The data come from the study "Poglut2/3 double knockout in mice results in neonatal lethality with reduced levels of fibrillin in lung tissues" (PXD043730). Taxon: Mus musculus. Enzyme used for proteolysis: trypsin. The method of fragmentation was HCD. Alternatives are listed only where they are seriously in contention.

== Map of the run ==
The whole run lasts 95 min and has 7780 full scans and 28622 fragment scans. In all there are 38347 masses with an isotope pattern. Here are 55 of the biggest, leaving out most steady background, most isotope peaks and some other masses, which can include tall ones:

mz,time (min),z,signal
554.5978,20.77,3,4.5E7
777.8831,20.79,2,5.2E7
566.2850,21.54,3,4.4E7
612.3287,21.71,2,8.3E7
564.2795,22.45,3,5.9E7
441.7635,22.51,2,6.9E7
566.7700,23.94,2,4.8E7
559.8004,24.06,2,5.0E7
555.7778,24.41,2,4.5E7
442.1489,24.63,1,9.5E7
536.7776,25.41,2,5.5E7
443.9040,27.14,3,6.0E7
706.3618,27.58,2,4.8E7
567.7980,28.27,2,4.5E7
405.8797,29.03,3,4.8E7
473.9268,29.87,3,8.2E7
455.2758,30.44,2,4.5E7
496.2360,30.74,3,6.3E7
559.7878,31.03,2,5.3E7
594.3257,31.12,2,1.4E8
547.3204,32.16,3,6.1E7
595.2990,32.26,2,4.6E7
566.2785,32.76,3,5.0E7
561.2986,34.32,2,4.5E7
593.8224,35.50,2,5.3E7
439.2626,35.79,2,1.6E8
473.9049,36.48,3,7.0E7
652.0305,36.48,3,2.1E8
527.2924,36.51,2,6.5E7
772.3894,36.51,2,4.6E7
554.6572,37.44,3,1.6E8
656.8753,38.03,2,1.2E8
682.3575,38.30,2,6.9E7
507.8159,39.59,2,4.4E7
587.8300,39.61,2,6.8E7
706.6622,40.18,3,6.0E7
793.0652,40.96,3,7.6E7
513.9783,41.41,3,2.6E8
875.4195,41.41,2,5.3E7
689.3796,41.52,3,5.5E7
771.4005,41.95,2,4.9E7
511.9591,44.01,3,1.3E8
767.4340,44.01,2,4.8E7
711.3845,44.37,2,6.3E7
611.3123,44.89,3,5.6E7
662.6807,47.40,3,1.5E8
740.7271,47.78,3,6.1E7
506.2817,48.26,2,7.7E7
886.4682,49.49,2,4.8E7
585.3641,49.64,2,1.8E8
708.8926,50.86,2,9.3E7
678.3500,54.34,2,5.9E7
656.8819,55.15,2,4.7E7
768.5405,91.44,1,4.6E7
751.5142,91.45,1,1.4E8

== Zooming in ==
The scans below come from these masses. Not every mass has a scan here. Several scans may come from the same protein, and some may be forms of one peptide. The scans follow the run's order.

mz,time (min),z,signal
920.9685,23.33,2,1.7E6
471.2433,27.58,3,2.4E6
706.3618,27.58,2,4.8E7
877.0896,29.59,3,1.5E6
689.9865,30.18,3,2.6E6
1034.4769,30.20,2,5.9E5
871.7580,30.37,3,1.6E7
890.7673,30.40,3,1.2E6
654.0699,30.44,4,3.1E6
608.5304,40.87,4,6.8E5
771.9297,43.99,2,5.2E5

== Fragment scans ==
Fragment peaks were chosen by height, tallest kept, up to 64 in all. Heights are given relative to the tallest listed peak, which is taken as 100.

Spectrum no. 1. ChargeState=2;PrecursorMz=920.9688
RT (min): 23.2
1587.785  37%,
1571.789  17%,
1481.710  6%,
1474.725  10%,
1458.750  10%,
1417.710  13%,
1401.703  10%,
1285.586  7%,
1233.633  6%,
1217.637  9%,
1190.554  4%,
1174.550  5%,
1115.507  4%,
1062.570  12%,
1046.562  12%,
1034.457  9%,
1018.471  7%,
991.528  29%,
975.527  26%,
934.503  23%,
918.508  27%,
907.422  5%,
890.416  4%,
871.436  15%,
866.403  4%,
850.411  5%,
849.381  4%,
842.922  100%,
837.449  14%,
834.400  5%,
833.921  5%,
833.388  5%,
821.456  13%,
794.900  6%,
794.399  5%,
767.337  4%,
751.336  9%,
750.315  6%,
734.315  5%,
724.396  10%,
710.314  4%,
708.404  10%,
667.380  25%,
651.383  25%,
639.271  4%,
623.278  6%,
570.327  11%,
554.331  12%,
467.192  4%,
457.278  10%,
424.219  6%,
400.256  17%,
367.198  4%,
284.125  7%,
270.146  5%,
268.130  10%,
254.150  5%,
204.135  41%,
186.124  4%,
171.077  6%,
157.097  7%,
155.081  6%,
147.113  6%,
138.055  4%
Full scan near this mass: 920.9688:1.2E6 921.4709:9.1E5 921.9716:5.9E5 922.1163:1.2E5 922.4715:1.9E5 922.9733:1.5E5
Leading candidate: VGPP(+15.99)GPSGNAGPP(+15.99)GPP(+15.99)GPVGK (prob. 45%); VGPP(+15.99)GP(+15.99)SGNAGPP(+15.99)GPPGPVGK (prob. 10%); VGPP(+15.99)GP(+15.99)SGNAGPPGPP(+15.99)GPVGK (prob. 5%); VGPP(+15.99)GPSGNAGPP(+15.99)GP(+15.99)PGPVGK (prob. 5%); anything else (prob. 35%)
Fragment matches for the first candidate: [(147.113, "y1"), (204.135, "y2"), (400.256, "y4"), (457.278, "y5"), (570.327, "y6"), (667.380, "y7"), (724.396, "y8"), (837.449, "y9"), (934.503, "y10"), (991.528, "y11"), (1062.570, "y12"), (1233.633, "y14"), (1417.710, "y16"), (1474.725, "y17"), (1587.785, "y18"), (794.399, "y18^2"), (842.922, "y19^2"), (871.436, "y20^2"), (157.097, "b2"), (254.150, "b3"), (367.198, "b4"), (424.219, "b5"), (850.411, "b10"), (907.422, "b11"), (1174.550, "b14"), (186.124, "y2-H2O"), (833.921, "y19-H2O^2"), (834.400, "y19-NH3^2"), (833.388, "b10-NH3"), (890.416, "b11-NH3"), (155.081, "int(GP)"), (171.077, "int(P(+15.99)G)"), (268.130, "int(GPP(+15.99))"), (794.900, "y18^2 iso1")]

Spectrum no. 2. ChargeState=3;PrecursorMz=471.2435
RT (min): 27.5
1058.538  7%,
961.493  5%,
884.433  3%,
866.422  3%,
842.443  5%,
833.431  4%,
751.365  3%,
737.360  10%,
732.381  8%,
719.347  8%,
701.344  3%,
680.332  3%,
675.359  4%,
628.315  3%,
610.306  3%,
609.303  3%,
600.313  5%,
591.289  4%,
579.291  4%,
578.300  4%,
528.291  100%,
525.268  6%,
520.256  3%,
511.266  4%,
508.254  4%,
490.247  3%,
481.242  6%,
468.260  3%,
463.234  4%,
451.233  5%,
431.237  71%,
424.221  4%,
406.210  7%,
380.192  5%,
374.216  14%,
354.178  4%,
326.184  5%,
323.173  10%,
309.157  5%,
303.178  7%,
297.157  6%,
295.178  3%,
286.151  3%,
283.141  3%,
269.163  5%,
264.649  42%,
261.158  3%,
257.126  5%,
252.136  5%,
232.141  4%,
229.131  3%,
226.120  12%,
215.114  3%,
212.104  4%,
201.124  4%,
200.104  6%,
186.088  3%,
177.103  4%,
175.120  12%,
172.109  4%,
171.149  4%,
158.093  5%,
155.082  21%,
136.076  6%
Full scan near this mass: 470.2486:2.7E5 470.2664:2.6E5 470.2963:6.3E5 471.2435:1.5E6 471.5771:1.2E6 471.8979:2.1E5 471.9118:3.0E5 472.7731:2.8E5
Leading candidate: GAAGPPGATGFPGAAGR (prob. 99%)
Fragment matches: [(175.120, "y1"), (232.141, "y2"), (303.178, "y3"), (374.216, "y4"), (431.237, "y5"), (528.291, "y6"), (264.649, "y6^2"), (675.359, "y7"), (732.381, "y8"), (833.431, "y9"), (961.493, "y11"), (481.242, "y11^2"), (1058.538, "y12"), (578.300, "y13^2"), (200.104, "b3"), (257.126, "b4"), (354.178, "b5"), (451.233, "b6"), (508.254, "b7"), (579.291, "b8"), (680.332, "b9"), (737.360, "b10"), (884.433, "b11"), (158.093, "y1-NH3"), (215.114, "y2-NH3"), (286.151, "y3-NH3"), (511.266, "y6-NH3"), (490.247, "b7-H2O"), (719.347, "b10-H2O"), (866.422, "b11-H2O"), (172.109, "a3"), (229.131, "a4"), (326.184, "a5"), (155.082, "int(GP)"), (226.120, "int(AGP)"), (252.136, "int(GPP)"), (297.157, "int(AAGP)"), (309.157, "int(GPPG)"), (323.173, "int(AGPP)"), (424.221, "int(PPGAT)")]

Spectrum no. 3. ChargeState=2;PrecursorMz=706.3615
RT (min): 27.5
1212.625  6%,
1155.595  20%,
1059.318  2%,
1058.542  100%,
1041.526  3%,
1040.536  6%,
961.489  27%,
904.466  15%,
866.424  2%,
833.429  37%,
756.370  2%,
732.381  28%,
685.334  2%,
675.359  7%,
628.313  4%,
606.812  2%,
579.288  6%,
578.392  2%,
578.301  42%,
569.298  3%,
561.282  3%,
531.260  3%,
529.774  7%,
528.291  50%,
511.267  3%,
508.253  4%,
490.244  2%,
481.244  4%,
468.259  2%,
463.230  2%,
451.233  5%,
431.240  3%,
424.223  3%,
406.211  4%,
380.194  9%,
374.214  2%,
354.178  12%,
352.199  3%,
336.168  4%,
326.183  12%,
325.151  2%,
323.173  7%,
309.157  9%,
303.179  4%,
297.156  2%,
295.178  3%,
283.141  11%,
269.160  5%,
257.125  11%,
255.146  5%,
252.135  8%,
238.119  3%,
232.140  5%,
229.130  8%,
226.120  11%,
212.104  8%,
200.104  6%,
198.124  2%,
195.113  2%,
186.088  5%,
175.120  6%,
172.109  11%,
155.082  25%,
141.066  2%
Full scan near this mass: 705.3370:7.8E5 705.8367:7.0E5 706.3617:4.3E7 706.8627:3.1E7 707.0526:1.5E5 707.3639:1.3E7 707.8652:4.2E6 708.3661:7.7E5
Same neutral mass as scan 2, in a different charge state and at about the same time. Shared peaks include scan 2's y6, y7, y8, y9, y11, y11^2, y12 and y13^2.
Leading candidate: GAAGPPGATGFPGAAGR (prob. 99%)
Fragment matches: [(175.120, "y1"), (232.140, "y2"), (303.179, "y3"), (374.214, "y4"), (431.240, "y5"), (528.291, "y6"), (675.359, "y7"), (732.381, "y8"), (833.429, "y9"), (904.466, "y10"), (961.489, "y11"), (481.244, "y11^2"), (1058.542, "y12"), (529.774, "y12^2"), (1155.595, "y13"), (578.301, "y13^2"), (1212.625, "y14"), (606.812, "y14^2"), (200.104, "b3"), (257.125, "b4"), (354.178, "b5"), (451.233, "b6"), (508.253, "b7"), (579.288, "b8"), (511.267, "y6-NH3"), (1040.536, "y12-H2O"), (569.298, "y13-H2O^2"), (336.168, "b5-H2O"), (490.244, "b7-H2O"), (561.282, "b8-H2O"), (866.424, "b11-H2O"), (172.109, "a3"), (229.130, "a4"), (326.183, "a5"), (155.082, "int(GP)"), (195.113, "int(PP)"), (226.120, "int(AGP)"), (252.135, "int(GPP)"), (297.156, "int(AAGP)"), (309.157, "int(GPPG)"), (323.173, "int(AGPP)"), (424.223, "int(PPGAT)"), (531.260, "int(PGATGF)")]

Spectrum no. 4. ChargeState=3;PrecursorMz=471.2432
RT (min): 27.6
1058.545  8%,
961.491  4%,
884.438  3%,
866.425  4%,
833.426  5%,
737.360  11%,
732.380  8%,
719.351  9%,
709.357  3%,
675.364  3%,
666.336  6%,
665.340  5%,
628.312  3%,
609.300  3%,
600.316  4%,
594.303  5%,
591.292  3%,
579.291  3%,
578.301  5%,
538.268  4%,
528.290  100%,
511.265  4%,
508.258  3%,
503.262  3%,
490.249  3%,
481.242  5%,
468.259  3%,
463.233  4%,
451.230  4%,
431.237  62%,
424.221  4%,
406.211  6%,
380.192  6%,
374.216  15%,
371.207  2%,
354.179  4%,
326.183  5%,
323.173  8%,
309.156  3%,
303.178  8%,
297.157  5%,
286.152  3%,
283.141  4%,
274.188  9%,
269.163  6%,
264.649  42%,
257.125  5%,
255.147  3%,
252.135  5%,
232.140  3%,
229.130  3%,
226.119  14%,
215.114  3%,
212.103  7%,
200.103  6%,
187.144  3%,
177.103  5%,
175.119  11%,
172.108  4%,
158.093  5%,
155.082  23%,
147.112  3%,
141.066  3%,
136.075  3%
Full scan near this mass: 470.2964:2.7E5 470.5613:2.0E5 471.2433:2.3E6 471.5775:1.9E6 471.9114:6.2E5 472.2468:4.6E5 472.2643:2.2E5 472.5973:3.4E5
The same neutral mass as scan 3, in a different charge state and at about the same time. Recurring here: scan 3's y6, y7, y8, y9, y11, y11^2, y12 and y13^2.
Leading candidate: GAAGPPGATGFPGAAGR (prob. 99%)
Fragment matches: [(175.119, "y1"), (232.140, "y2"), (303.178, "y3"), (374.216, "y4"), (431.237, "y5"), (528.290, "y6"), (264.649, "y6^2"), (675.364, "y7"), (732.380, "y8"), (833.426, "y9"), (961.491, "y11"), (481.242, "y11^2"), (1058.545, "y12"), (578.301, "y13^2"), (200.103, "b3"), (257.125, "b4"), (354.179, "b5"), (451.230, "b6"), (508.258, "b7"), (579.291, "b8"), (737.360, "b10"), (158.093, "y1-NH3"), (215.114, "y2-NH3"), (286.152, "y3-NH3"), (511.265, "y6-NH3"), (719.351, "b10-H2O"), (866.425, "b11-H2O"), (172.108, "a3"), (229.130, "a4"), (326.183, "a5"), (155.082, "int(GP)"), (226.119, "int(AGP)"), (252.135, "int(GPP)"), (297.157, "int(AAGP)"), (309.156, "int(GPPG)"), (323.173, "int(AGPP)"), (424.221, "int(PPGAT)")]

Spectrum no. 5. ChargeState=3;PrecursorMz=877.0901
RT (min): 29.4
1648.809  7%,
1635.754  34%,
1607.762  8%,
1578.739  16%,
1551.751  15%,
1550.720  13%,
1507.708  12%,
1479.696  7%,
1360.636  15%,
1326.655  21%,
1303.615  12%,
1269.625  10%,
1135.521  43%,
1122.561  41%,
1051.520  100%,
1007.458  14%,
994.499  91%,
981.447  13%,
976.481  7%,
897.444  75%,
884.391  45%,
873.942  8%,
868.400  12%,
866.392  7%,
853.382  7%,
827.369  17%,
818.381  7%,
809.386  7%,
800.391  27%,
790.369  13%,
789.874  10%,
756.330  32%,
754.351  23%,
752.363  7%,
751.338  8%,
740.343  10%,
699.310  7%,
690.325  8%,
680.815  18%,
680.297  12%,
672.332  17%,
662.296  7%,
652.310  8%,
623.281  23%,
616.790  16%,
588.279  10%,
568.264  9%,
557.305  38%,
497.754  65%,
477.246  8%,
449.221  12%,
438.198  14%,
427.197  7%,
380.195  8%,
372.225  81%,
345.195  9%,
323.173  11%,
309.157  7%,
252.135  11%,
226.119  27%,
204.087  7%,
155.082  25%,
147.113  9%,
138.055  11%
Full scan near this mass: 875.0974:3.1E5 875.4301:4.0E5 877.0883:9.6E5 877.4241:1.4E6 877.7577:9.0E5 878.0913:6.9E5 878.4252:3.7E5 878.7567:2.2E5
Leading candidate: GAP(+15.99)GDRGEAGPPGPAGFAGPPGADGQPGAK (prob. 55%); anything else (prob. 45%)
Fragment matches: [(147.113, "y1"), (372.225, "y4"), (557.305, "y6"), (672.332, "y7"), (800.391, "y9"), (897.444, "y10"), (449.221, "y10^2"), (994.499, "y11"), (497.754, "y11^2"), (1051.520, "y12"), (1122.561, "y13"), (1269.625, "y14"), (1326.655, "y15"), (1551.751, "y18"), (1648.809, "y19"), (756.330, "b8"), (827.369, "b9"), (884.391, "b10"), (981.447, "b11"), (1135.521, "b13"), (568.264, "b13^2"), (616.790, "b14^2"), (1303.615, "b15"), (652.310, "b15^2"), (1360.636, "b16"), (680.815, "b16^2"), (1507.708, "b17"), (754.351, "b17^2"), (1578.739, "b18"), (789.874, "b18^2"), (1635.754, "b19"), (818.381, "b19^2"), (976.481, "y11-H2O"), (866.392, "b10-H2O"), (809.386, "b19-H2O^2"), (1479.696, "a17"), (1607.762, "a19"), (155.082, "int(GP)"), (226.119, "int(QP)"), (252.135, "int(GPP)"), (309.157, "int(GPPG)"), (323.173, "int(AGPP)"), (380.195, "int(PGPAG)"), (438.198, "int(PPGAD)"), (477.246, "int(PPGPAG)"), (790.369, "b18^2 iso1")]

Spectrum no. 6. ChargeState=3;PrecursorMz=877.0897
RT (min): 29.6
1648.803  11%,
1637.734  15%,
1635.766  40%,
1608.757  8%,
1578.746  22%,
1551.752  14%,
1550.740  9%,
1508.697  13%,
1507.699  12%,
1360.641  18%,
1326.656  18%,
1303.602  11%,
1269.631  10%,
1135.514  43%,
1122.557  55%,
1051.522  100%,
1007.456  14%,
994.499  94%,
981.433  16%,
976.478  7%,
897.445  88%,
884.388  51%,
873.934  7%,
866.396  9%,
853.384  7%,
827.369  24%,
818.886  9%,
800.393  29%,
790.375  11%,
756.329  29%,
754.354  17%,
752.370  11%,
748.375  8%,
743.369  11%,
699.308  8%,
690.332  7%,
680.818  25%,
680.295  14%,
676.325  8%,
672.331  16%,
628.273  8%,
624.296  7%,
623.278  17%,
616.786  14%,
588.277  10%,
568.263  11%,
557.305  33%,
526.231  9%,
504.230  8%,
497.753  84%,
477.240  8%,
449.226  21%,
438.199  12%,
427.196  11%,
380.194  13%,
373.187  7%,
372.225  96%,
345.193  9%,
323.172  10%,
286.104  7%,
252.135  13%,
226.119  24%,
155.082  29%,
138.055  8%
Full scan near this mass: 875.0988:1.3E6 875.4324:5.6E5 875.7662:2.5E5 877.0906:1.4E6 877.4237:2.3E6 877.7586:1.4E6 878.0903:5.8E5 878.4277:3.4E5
Leading candidate: GAP(+15.99)GDRGEAGPPGPAGFAGPPGADGQPGAK (prob. 55%); anything else (prob. 45%)
Fragment matches: [(372.225, "y4"), (557.305, "y6"), (672.331, "y7"), (743.369, "y8"), (800.393, "y9"), (897.445, "y10"), (449.226, "y10^2"), (994.499, "y11"), (497.753, "y11^2"), (1051.522, "y12"), (1122.557, "y13"), (1269.631, "y14"), (1326.656, "y15"), (1551.752, "y18"), (1648.803, "y19"), (756.329, "b8"), (827.369, "b9"), (884.388, "b10"), (981.433, "b11"), (1135.514, "b13"), (568.263, "b13^2"), (616.786, "b14^2"), (1303.602, "b15"), (1360.641, "b16"), (680.818, "b16^2"), (1507.699, "b17"), (754.354, "b17^2"), (1578.746, "b18"), (1635.766, "b19"), (976.478, "y11-H2O"), (690.332, "y16-H2O^2"), (1550.740, "a18"), (155.082, "int(GP)"), (226.119, "int(QP)"), (252.135, "int(GPP)"), (286.104, "int(P(+15.99)GD)"), (323.172, "int(AGPP)"), (373.187, "int(PAGF)"), (380.194, "int(PGPAG)"), (438.199, "int(PPGAD)"), (526.231, "int(PGADGQ)"), (628.273, "int(P(+15.99)GDRGE)"), (1508.697, "b17 iso1")]

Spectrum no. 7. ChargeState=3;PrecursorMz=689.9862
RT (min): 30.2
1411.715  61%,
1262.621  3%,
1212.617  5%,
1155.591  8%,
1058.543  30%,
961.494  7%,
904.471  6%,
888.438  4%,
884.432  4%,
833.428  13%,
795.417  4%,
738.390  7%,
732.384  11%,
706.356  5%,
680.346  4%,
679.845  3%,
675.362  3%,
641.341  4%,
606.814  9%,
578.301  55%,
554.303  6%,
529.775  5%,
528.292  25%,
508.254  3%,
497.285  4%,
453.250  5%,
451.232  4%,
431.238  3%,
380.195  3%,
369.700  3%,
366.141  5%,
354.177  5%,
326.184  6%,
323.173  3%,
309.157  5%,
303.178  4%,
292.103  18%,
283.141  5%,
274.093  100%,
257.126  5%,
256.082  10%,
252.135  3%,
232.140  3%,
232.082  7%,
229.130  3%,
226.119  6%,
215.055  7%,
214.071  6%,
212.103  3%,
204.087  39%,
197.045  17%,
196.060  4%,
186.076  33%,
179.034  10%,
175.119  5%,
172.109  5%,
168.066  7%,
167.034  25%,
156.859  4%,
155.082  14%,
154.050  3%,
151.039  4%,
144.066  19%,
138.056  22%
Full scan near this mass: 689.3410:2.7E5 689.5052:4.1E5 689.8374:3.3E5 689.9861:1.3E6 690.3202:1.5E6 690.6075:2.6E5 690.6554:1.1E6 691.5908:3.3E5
Leading candidate: GAAGPPGAT(+656.23)GFPGAAGR (prob. 90%)
Fragment matches: [(175.119, "y1"), (232.140, "y2"), (303.178, "y3"), (431.238, "y5"), (528.292, "y6"), (675.362, "y7"), (732.384, "y8"), (833.428, "y9"), (904.471, "y10"), (961.494, "y11"), (1058.543, "y12"), (529.775, "y12^2"), (1155.591, "y13"), (578.301, "y13^2"), (1212.617, "y14"), (606.814, "y14^2"), (257.126, "b4"), (354.177, "b5"), (451.232, "b6"), (508.254, "b7"), (680.346, "b9"), (884.432, "b11"), (172.109, "a3"), (229.130, "a4"), (326.184, "a5"), (138.056, "HexNAc fragment"), (144.066, "HexNAc fragment"), (168.066, "HexNAc-2H2O"), (186.076, "HexNAc-H2O"), (204.087, "HexNAc"), (274.093, "NeuAc-H2O"), (292.103, "NeuAc"), (366.141, "HexHexNAc"), (706.356, "Y0^2"), (1411.715, "Y0"), (155.082, "int(GP)"), (226.119, "int(AGP)"), (252.135, "int(GPP)"), (309.157, "int(GPPG)"), (323.173, "int(AGPP)")]

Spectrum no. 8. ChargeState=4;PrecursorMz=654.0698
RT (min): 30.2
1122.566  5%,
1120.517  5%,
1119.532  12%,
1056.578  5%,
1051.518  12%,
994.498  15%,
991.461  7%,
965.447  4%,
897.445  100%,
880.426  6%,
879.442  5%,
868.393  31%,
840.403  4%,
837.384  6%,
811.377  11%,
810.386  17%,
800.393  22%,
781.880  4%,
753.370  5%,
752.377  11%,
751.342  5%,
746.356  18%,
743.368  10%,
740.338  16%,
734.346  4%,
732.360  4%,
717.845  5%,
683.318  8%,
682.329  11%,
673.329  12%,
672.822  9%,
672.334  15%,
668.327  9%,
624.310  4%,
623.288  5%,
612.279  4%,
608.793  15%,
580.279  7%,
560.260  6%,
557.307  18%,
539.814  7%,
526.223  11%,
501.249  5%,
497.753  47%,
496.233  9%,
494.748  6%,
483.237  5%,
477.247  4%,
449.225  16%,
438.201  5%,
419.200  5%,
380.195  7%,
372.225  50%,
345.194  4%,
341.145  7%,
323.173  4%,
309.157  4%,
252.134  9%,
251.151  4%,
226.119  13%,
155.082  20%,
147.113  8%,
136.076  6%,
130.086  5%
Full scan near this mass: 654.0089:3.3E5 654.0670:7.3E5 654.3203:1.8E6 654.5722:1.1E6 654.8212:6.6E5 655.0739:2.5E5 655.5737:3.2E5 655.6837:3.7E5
Leading candidate: GAPGDRGEAGPPGPAGFAGPPGADGQPGAK (prob. 98%)
Fragment matches: [(147.113, "y1"), (372.225, "y4"), (557.307, "y6"), (672.334, "y7"), (743.368, "y8"), (800.393, "y9"), (897.445, "y10"), (449.225, "y10^2"), (994.498, "y11"), (497.753, "y11^2"), (1051.518, "y12"), (1122.566, "y13"), (226.119, "b3"), (740.338, "b8"), (811.377, "b9"), (868.393, "b10"), (965.447, "b11"), (1119.532, "b13"), (560.260, "b13^2"), (608.793, "b14^2"), (672.822, "b16^2"), (746.356, "b17^2"), (781.880, "b18^2"), (810.386, "b19^2"), (130.086, "y1-NH3"), (879.442, "y10-H2O"), (880.426, "y10-NH3"), (840.403, "a10"), (155.082, "int(PG)"), (252.134, "int(GPP)"), (309.157, "int(GPPG)"), (323.173, "int(AGPP)"), (341.145, "int(APGD)"), (380.195, "int(PGPAG)"), (438.201, "int(PPGAD)"), (477.247, "int(PPGPAG)"), (501.249, "int(PAGFAG)"), (612.279, "int(PGDRGE)"), (673.329, "b16^2 iso1")]

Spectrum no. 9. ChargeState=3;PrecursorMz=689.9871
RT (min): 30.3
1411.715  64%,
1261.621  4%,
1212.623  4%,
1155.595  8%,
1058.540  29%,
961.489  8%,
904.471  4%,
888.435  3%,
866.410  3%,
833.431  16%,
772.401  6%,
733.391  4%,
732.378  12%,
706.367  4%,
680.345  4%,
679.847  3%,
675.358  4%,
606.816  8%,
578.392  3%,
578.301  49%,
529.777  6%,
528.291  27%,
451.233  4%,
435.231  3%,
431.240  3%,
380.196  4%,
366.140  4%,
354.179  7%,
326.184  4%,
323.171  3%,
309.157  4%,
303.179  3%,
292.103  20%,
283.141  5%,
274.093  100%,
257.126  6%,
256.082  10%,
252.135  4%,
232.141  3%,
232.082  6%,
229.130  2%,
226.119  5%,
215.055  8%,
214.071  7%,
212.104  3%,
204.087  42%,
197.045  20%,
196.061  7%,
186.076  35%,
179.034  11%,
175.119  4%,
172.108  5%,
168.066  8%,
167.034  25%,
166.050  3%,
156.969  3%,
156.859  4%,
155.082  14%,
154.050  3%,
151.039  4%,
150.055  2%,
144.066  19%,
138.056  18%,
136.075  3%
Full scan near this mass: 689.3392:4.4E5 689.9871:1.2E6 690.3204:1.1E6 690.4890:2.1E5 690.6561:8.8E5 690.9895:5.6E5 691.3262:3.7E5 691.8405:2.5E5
Leading candidate: GAAGPPGAT(+656.23)GFPGAAGR (prob. 90%)
Fragment matches: [(175.119, "y1"), (232.141, "y2"), (303.179, "y3"), (431.240, "y5"), (528.291, "y6"), (675.358, "y7"), (732.378, "y8"), (833.431, "y9"), (904.471, "y10"), (961.489, "y11"), (1058.540, "y12"), (529.777, "y12^2"), (1155.595, "y13"), (578.301, "y13^2"), (1212.623, "y14"), (606.816, "y14^2"), (257.126, "b4"), (354.179, "b5"), (451.233, "b6"), (680.345, "b9"), (866.410, "b11-H2O"), (172.108, "a3"), (229.130, "a4"), (326.184, "a5"), (138.056, "HexNAc fragment"), (144.066, "HexNAc fragment"), (168.066, "HexNAc-2H2O"), (186.076, "HexNAc-H2O"), (204.087, "HexNAc"), (274.093, "NeuAc-H2O"), (292.103, "NeuAc"), (366.140, "HexHexNAc"), (706.367, "Y0^2"), (1411.715, "Y0"), (155.082, "int(GP)"), (226.119, "int(AGP)"), (252.135, "int(GPP)"), (309.157, "int(GPPG)"), (323.171, "int(AGPP)")]

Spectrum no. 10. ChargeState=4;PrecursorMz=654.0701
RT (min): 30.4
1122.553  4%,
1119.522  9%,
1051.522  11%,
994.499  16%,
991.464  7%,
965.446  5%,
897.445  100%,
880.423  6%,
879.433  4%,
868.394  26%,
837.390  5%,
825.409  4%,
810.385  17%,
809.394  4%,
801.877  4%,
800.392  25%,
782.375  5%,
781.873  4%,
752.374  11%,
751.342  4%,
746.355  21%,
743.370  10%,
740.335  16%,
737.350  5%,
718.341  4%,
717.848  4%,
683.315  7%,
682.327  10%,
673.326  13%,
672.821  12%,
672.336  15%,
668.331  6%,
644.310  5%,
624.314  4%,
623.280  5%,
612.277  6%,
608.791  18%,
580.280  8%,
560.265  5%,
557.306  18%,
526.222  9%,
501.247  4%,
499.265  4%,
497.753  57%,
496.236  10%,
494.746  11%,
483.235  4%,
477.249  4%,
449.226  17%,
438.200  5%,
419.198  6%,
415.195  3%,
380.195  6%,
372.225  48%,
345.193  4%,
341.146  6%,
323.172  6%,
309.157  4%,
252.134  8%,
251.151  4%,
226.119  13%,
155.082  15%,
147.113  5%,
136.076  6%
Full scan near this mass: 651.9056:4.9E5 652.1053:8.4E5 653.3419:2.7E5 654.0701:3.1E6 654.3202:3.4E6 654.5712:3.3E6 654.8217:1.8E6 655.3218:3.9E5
Same precursor as scan 8 and at about the same time. Shared peaks include that scan's y8, y9, y10, y10^2, y11, y11^2, y12 and y13.
Leading candidate: GAPGDRGEAGPPGPAGFAGPPGADGQPGAK (prob. 98%)
Fragment matches: [(147.113, "y1"), (372.225, "y4"), (557.306, "y6"), (672.336, "y7"), (743.370, "y8"), (800.392, "y9"), (897.445, "y10"), (449.226, "y10^2"), (994.499, "y11"), (497.753, "y11^2"), (1051.522, "y12"), (1122.553, "y13"), (226.119, "b3"), (740.335, "b8"), (868.394, "b10"), (965.446, "b11"), (1119.522, "b13"), (560.265, "b13^2"), (608.791, "b14^2"), (644.310, "b15^2"), (672.821, "b16^2"), (746.355, "b17^2"), (781.873, "b18^2"), (810.385, "b19^2"), (782.375, "y9-H2O"), (879.433, "y10-H2O"), (880.423, "y10-NH3"), (737.350, "b17-H2O^2"), (801.877, "b19-NH3^2"), (155.082, "int(PG)"), (252.134, "int(GPP)"), (309.157, "int(GPPG)"), (323.172, "int(AGPP)"), (341.146, "int(APGD)"), (380.195, "int(PGPAG)"), (438.200, "int(PPGAD)"), (477.249, "int(PPGPAG)"), (483.235, "int(PGDRG)"), (501.247, "int(PAGFAG)"), (612.277, "int(PGDRGE)"), (673.326, "b16^2 iso1")]

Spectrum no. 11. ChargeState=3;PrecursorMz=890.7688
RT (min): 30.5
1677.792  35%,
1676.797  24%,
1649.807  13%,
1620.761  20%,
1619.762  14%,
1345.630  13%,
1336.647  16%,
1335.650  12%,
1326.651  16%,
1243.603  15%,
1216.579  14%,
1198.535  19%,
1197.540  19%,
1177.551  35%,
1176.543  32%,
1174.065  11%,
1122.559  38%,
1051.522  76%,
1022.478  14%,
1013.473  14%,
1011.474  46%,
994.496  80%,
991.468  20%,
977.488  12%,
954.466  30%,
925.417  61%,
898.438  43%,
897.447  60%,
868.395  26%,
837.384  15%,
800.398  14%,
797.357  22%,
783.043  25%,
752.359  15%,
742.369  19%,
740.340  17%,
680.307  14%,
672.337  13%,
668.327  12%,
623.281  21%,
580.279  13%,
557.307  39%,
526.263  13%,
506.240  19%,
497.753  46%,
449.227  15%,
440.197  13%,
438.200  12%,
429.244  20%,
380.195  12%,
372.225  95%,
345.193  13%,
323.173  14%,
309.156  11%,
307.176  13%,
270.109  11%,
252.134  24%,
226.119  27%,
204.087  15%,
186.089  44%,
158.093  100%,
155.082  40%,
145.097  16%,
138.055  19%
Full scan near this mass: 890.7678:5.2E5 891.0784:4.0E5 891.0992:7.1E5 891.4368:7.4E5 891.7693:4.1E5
Leading candidate: (+57.02)-GAPGDRGEAGPPGPAGFAGPPGADGQPGAK (prob. 30%); GAPGDRGE(+57.02)AGPPGPAGFAGPPGADGQPGAK (prob. 10%); GAPGD(+57.02)RGEAGPPGPAGFAGPPGADGQPGAK (prob. 10%); anything else (prob. 50%)
Fragment matches for the first candidate: [(372.225, "y4"), (557.307, "y6"), (672.337, "y7"), (800.398, "y9"), (897.447, "y10"), (449.227, "y10^2"), (994.496, "y11"), (497.753, "y11^2"), (1051.522, "y12"), (526.263, "y12^2"), (1122.559, "y13"), (1326.651, "y15"), (186.089, "b2"), (797.357, "b8"), (868.395, "b9"), (925.417, "b10"), (1022.478, "b11"), (1176.543, "b13"), (1619.762, "b18"), (1676.797, "b19"), (991.468, "b23-NH3^2"), (158.093, "a2"), (1335.650, "p^2"), (155.082, "int(PG)"), (226.119, "int(QP)"), (252.134, "int(GPP)"), (270.109, "int(PGD)"), (309.156, "int(GPPG)"), (323.173, "int(AGPP)"), (380.195, "int(PGPAG)"), (438.200, "int(PPGAD)"), (1177.551, "b13 iso1"), (1620.761, "b18 iso1"), (1677.792, "b19 iso1")]

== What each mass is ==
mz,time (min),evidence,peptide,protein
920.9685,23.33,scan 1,VGPP(+15.99)GPSGNAGPP(+15.99)GPP(+15.99)GPVGK (only a guess),"Col1a1, if the peptide is right"
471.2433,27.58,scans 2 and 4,GAAGPPGATGFPGAAGR,Col1a1
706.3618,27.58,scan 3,GAAGPPGATGFPGAAGR,Col1a1
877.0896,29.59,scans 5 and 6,GAP(+15.99)GDRGEAGPPGPAGFAGPPGADGQPGAK (uncertain),"Col1a1, if the peptide is right"
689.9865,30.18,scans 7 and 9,GAAGPPGAT(+656.23)GFPGAAGR,Col1a1
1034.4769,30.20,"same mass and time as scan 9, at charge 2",GAAGPPGAT(+656.23)GFPGAAGR,Col1a1
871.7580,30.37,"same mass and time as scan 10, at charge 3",GAPGDRGEAGPPGPAGFAGPPGADGQPGAK,Col1a1
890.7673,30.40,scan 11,(+57.02)-GAPGDRGEAGPPGPAGFAGPPGADGQPGAK (only a guess),"Col1a1, if the peptide is right"
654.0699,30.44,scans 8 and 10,GAPGDRGEAGPPGPAGFAGPPGADGQPGAK,Col1a1
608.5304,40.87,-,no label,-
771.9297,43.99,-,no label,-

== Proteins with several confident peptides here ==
- Scans 2, 3, 4, 7, 8, 9 and 10: 2 peptides of Collagen alpha-1(I) chain (Col1a1, P11087). These scans cover residues 786-815 and 855-871 of its 1453 residues. Scans 1, 5, 6 and 11 may belong here too.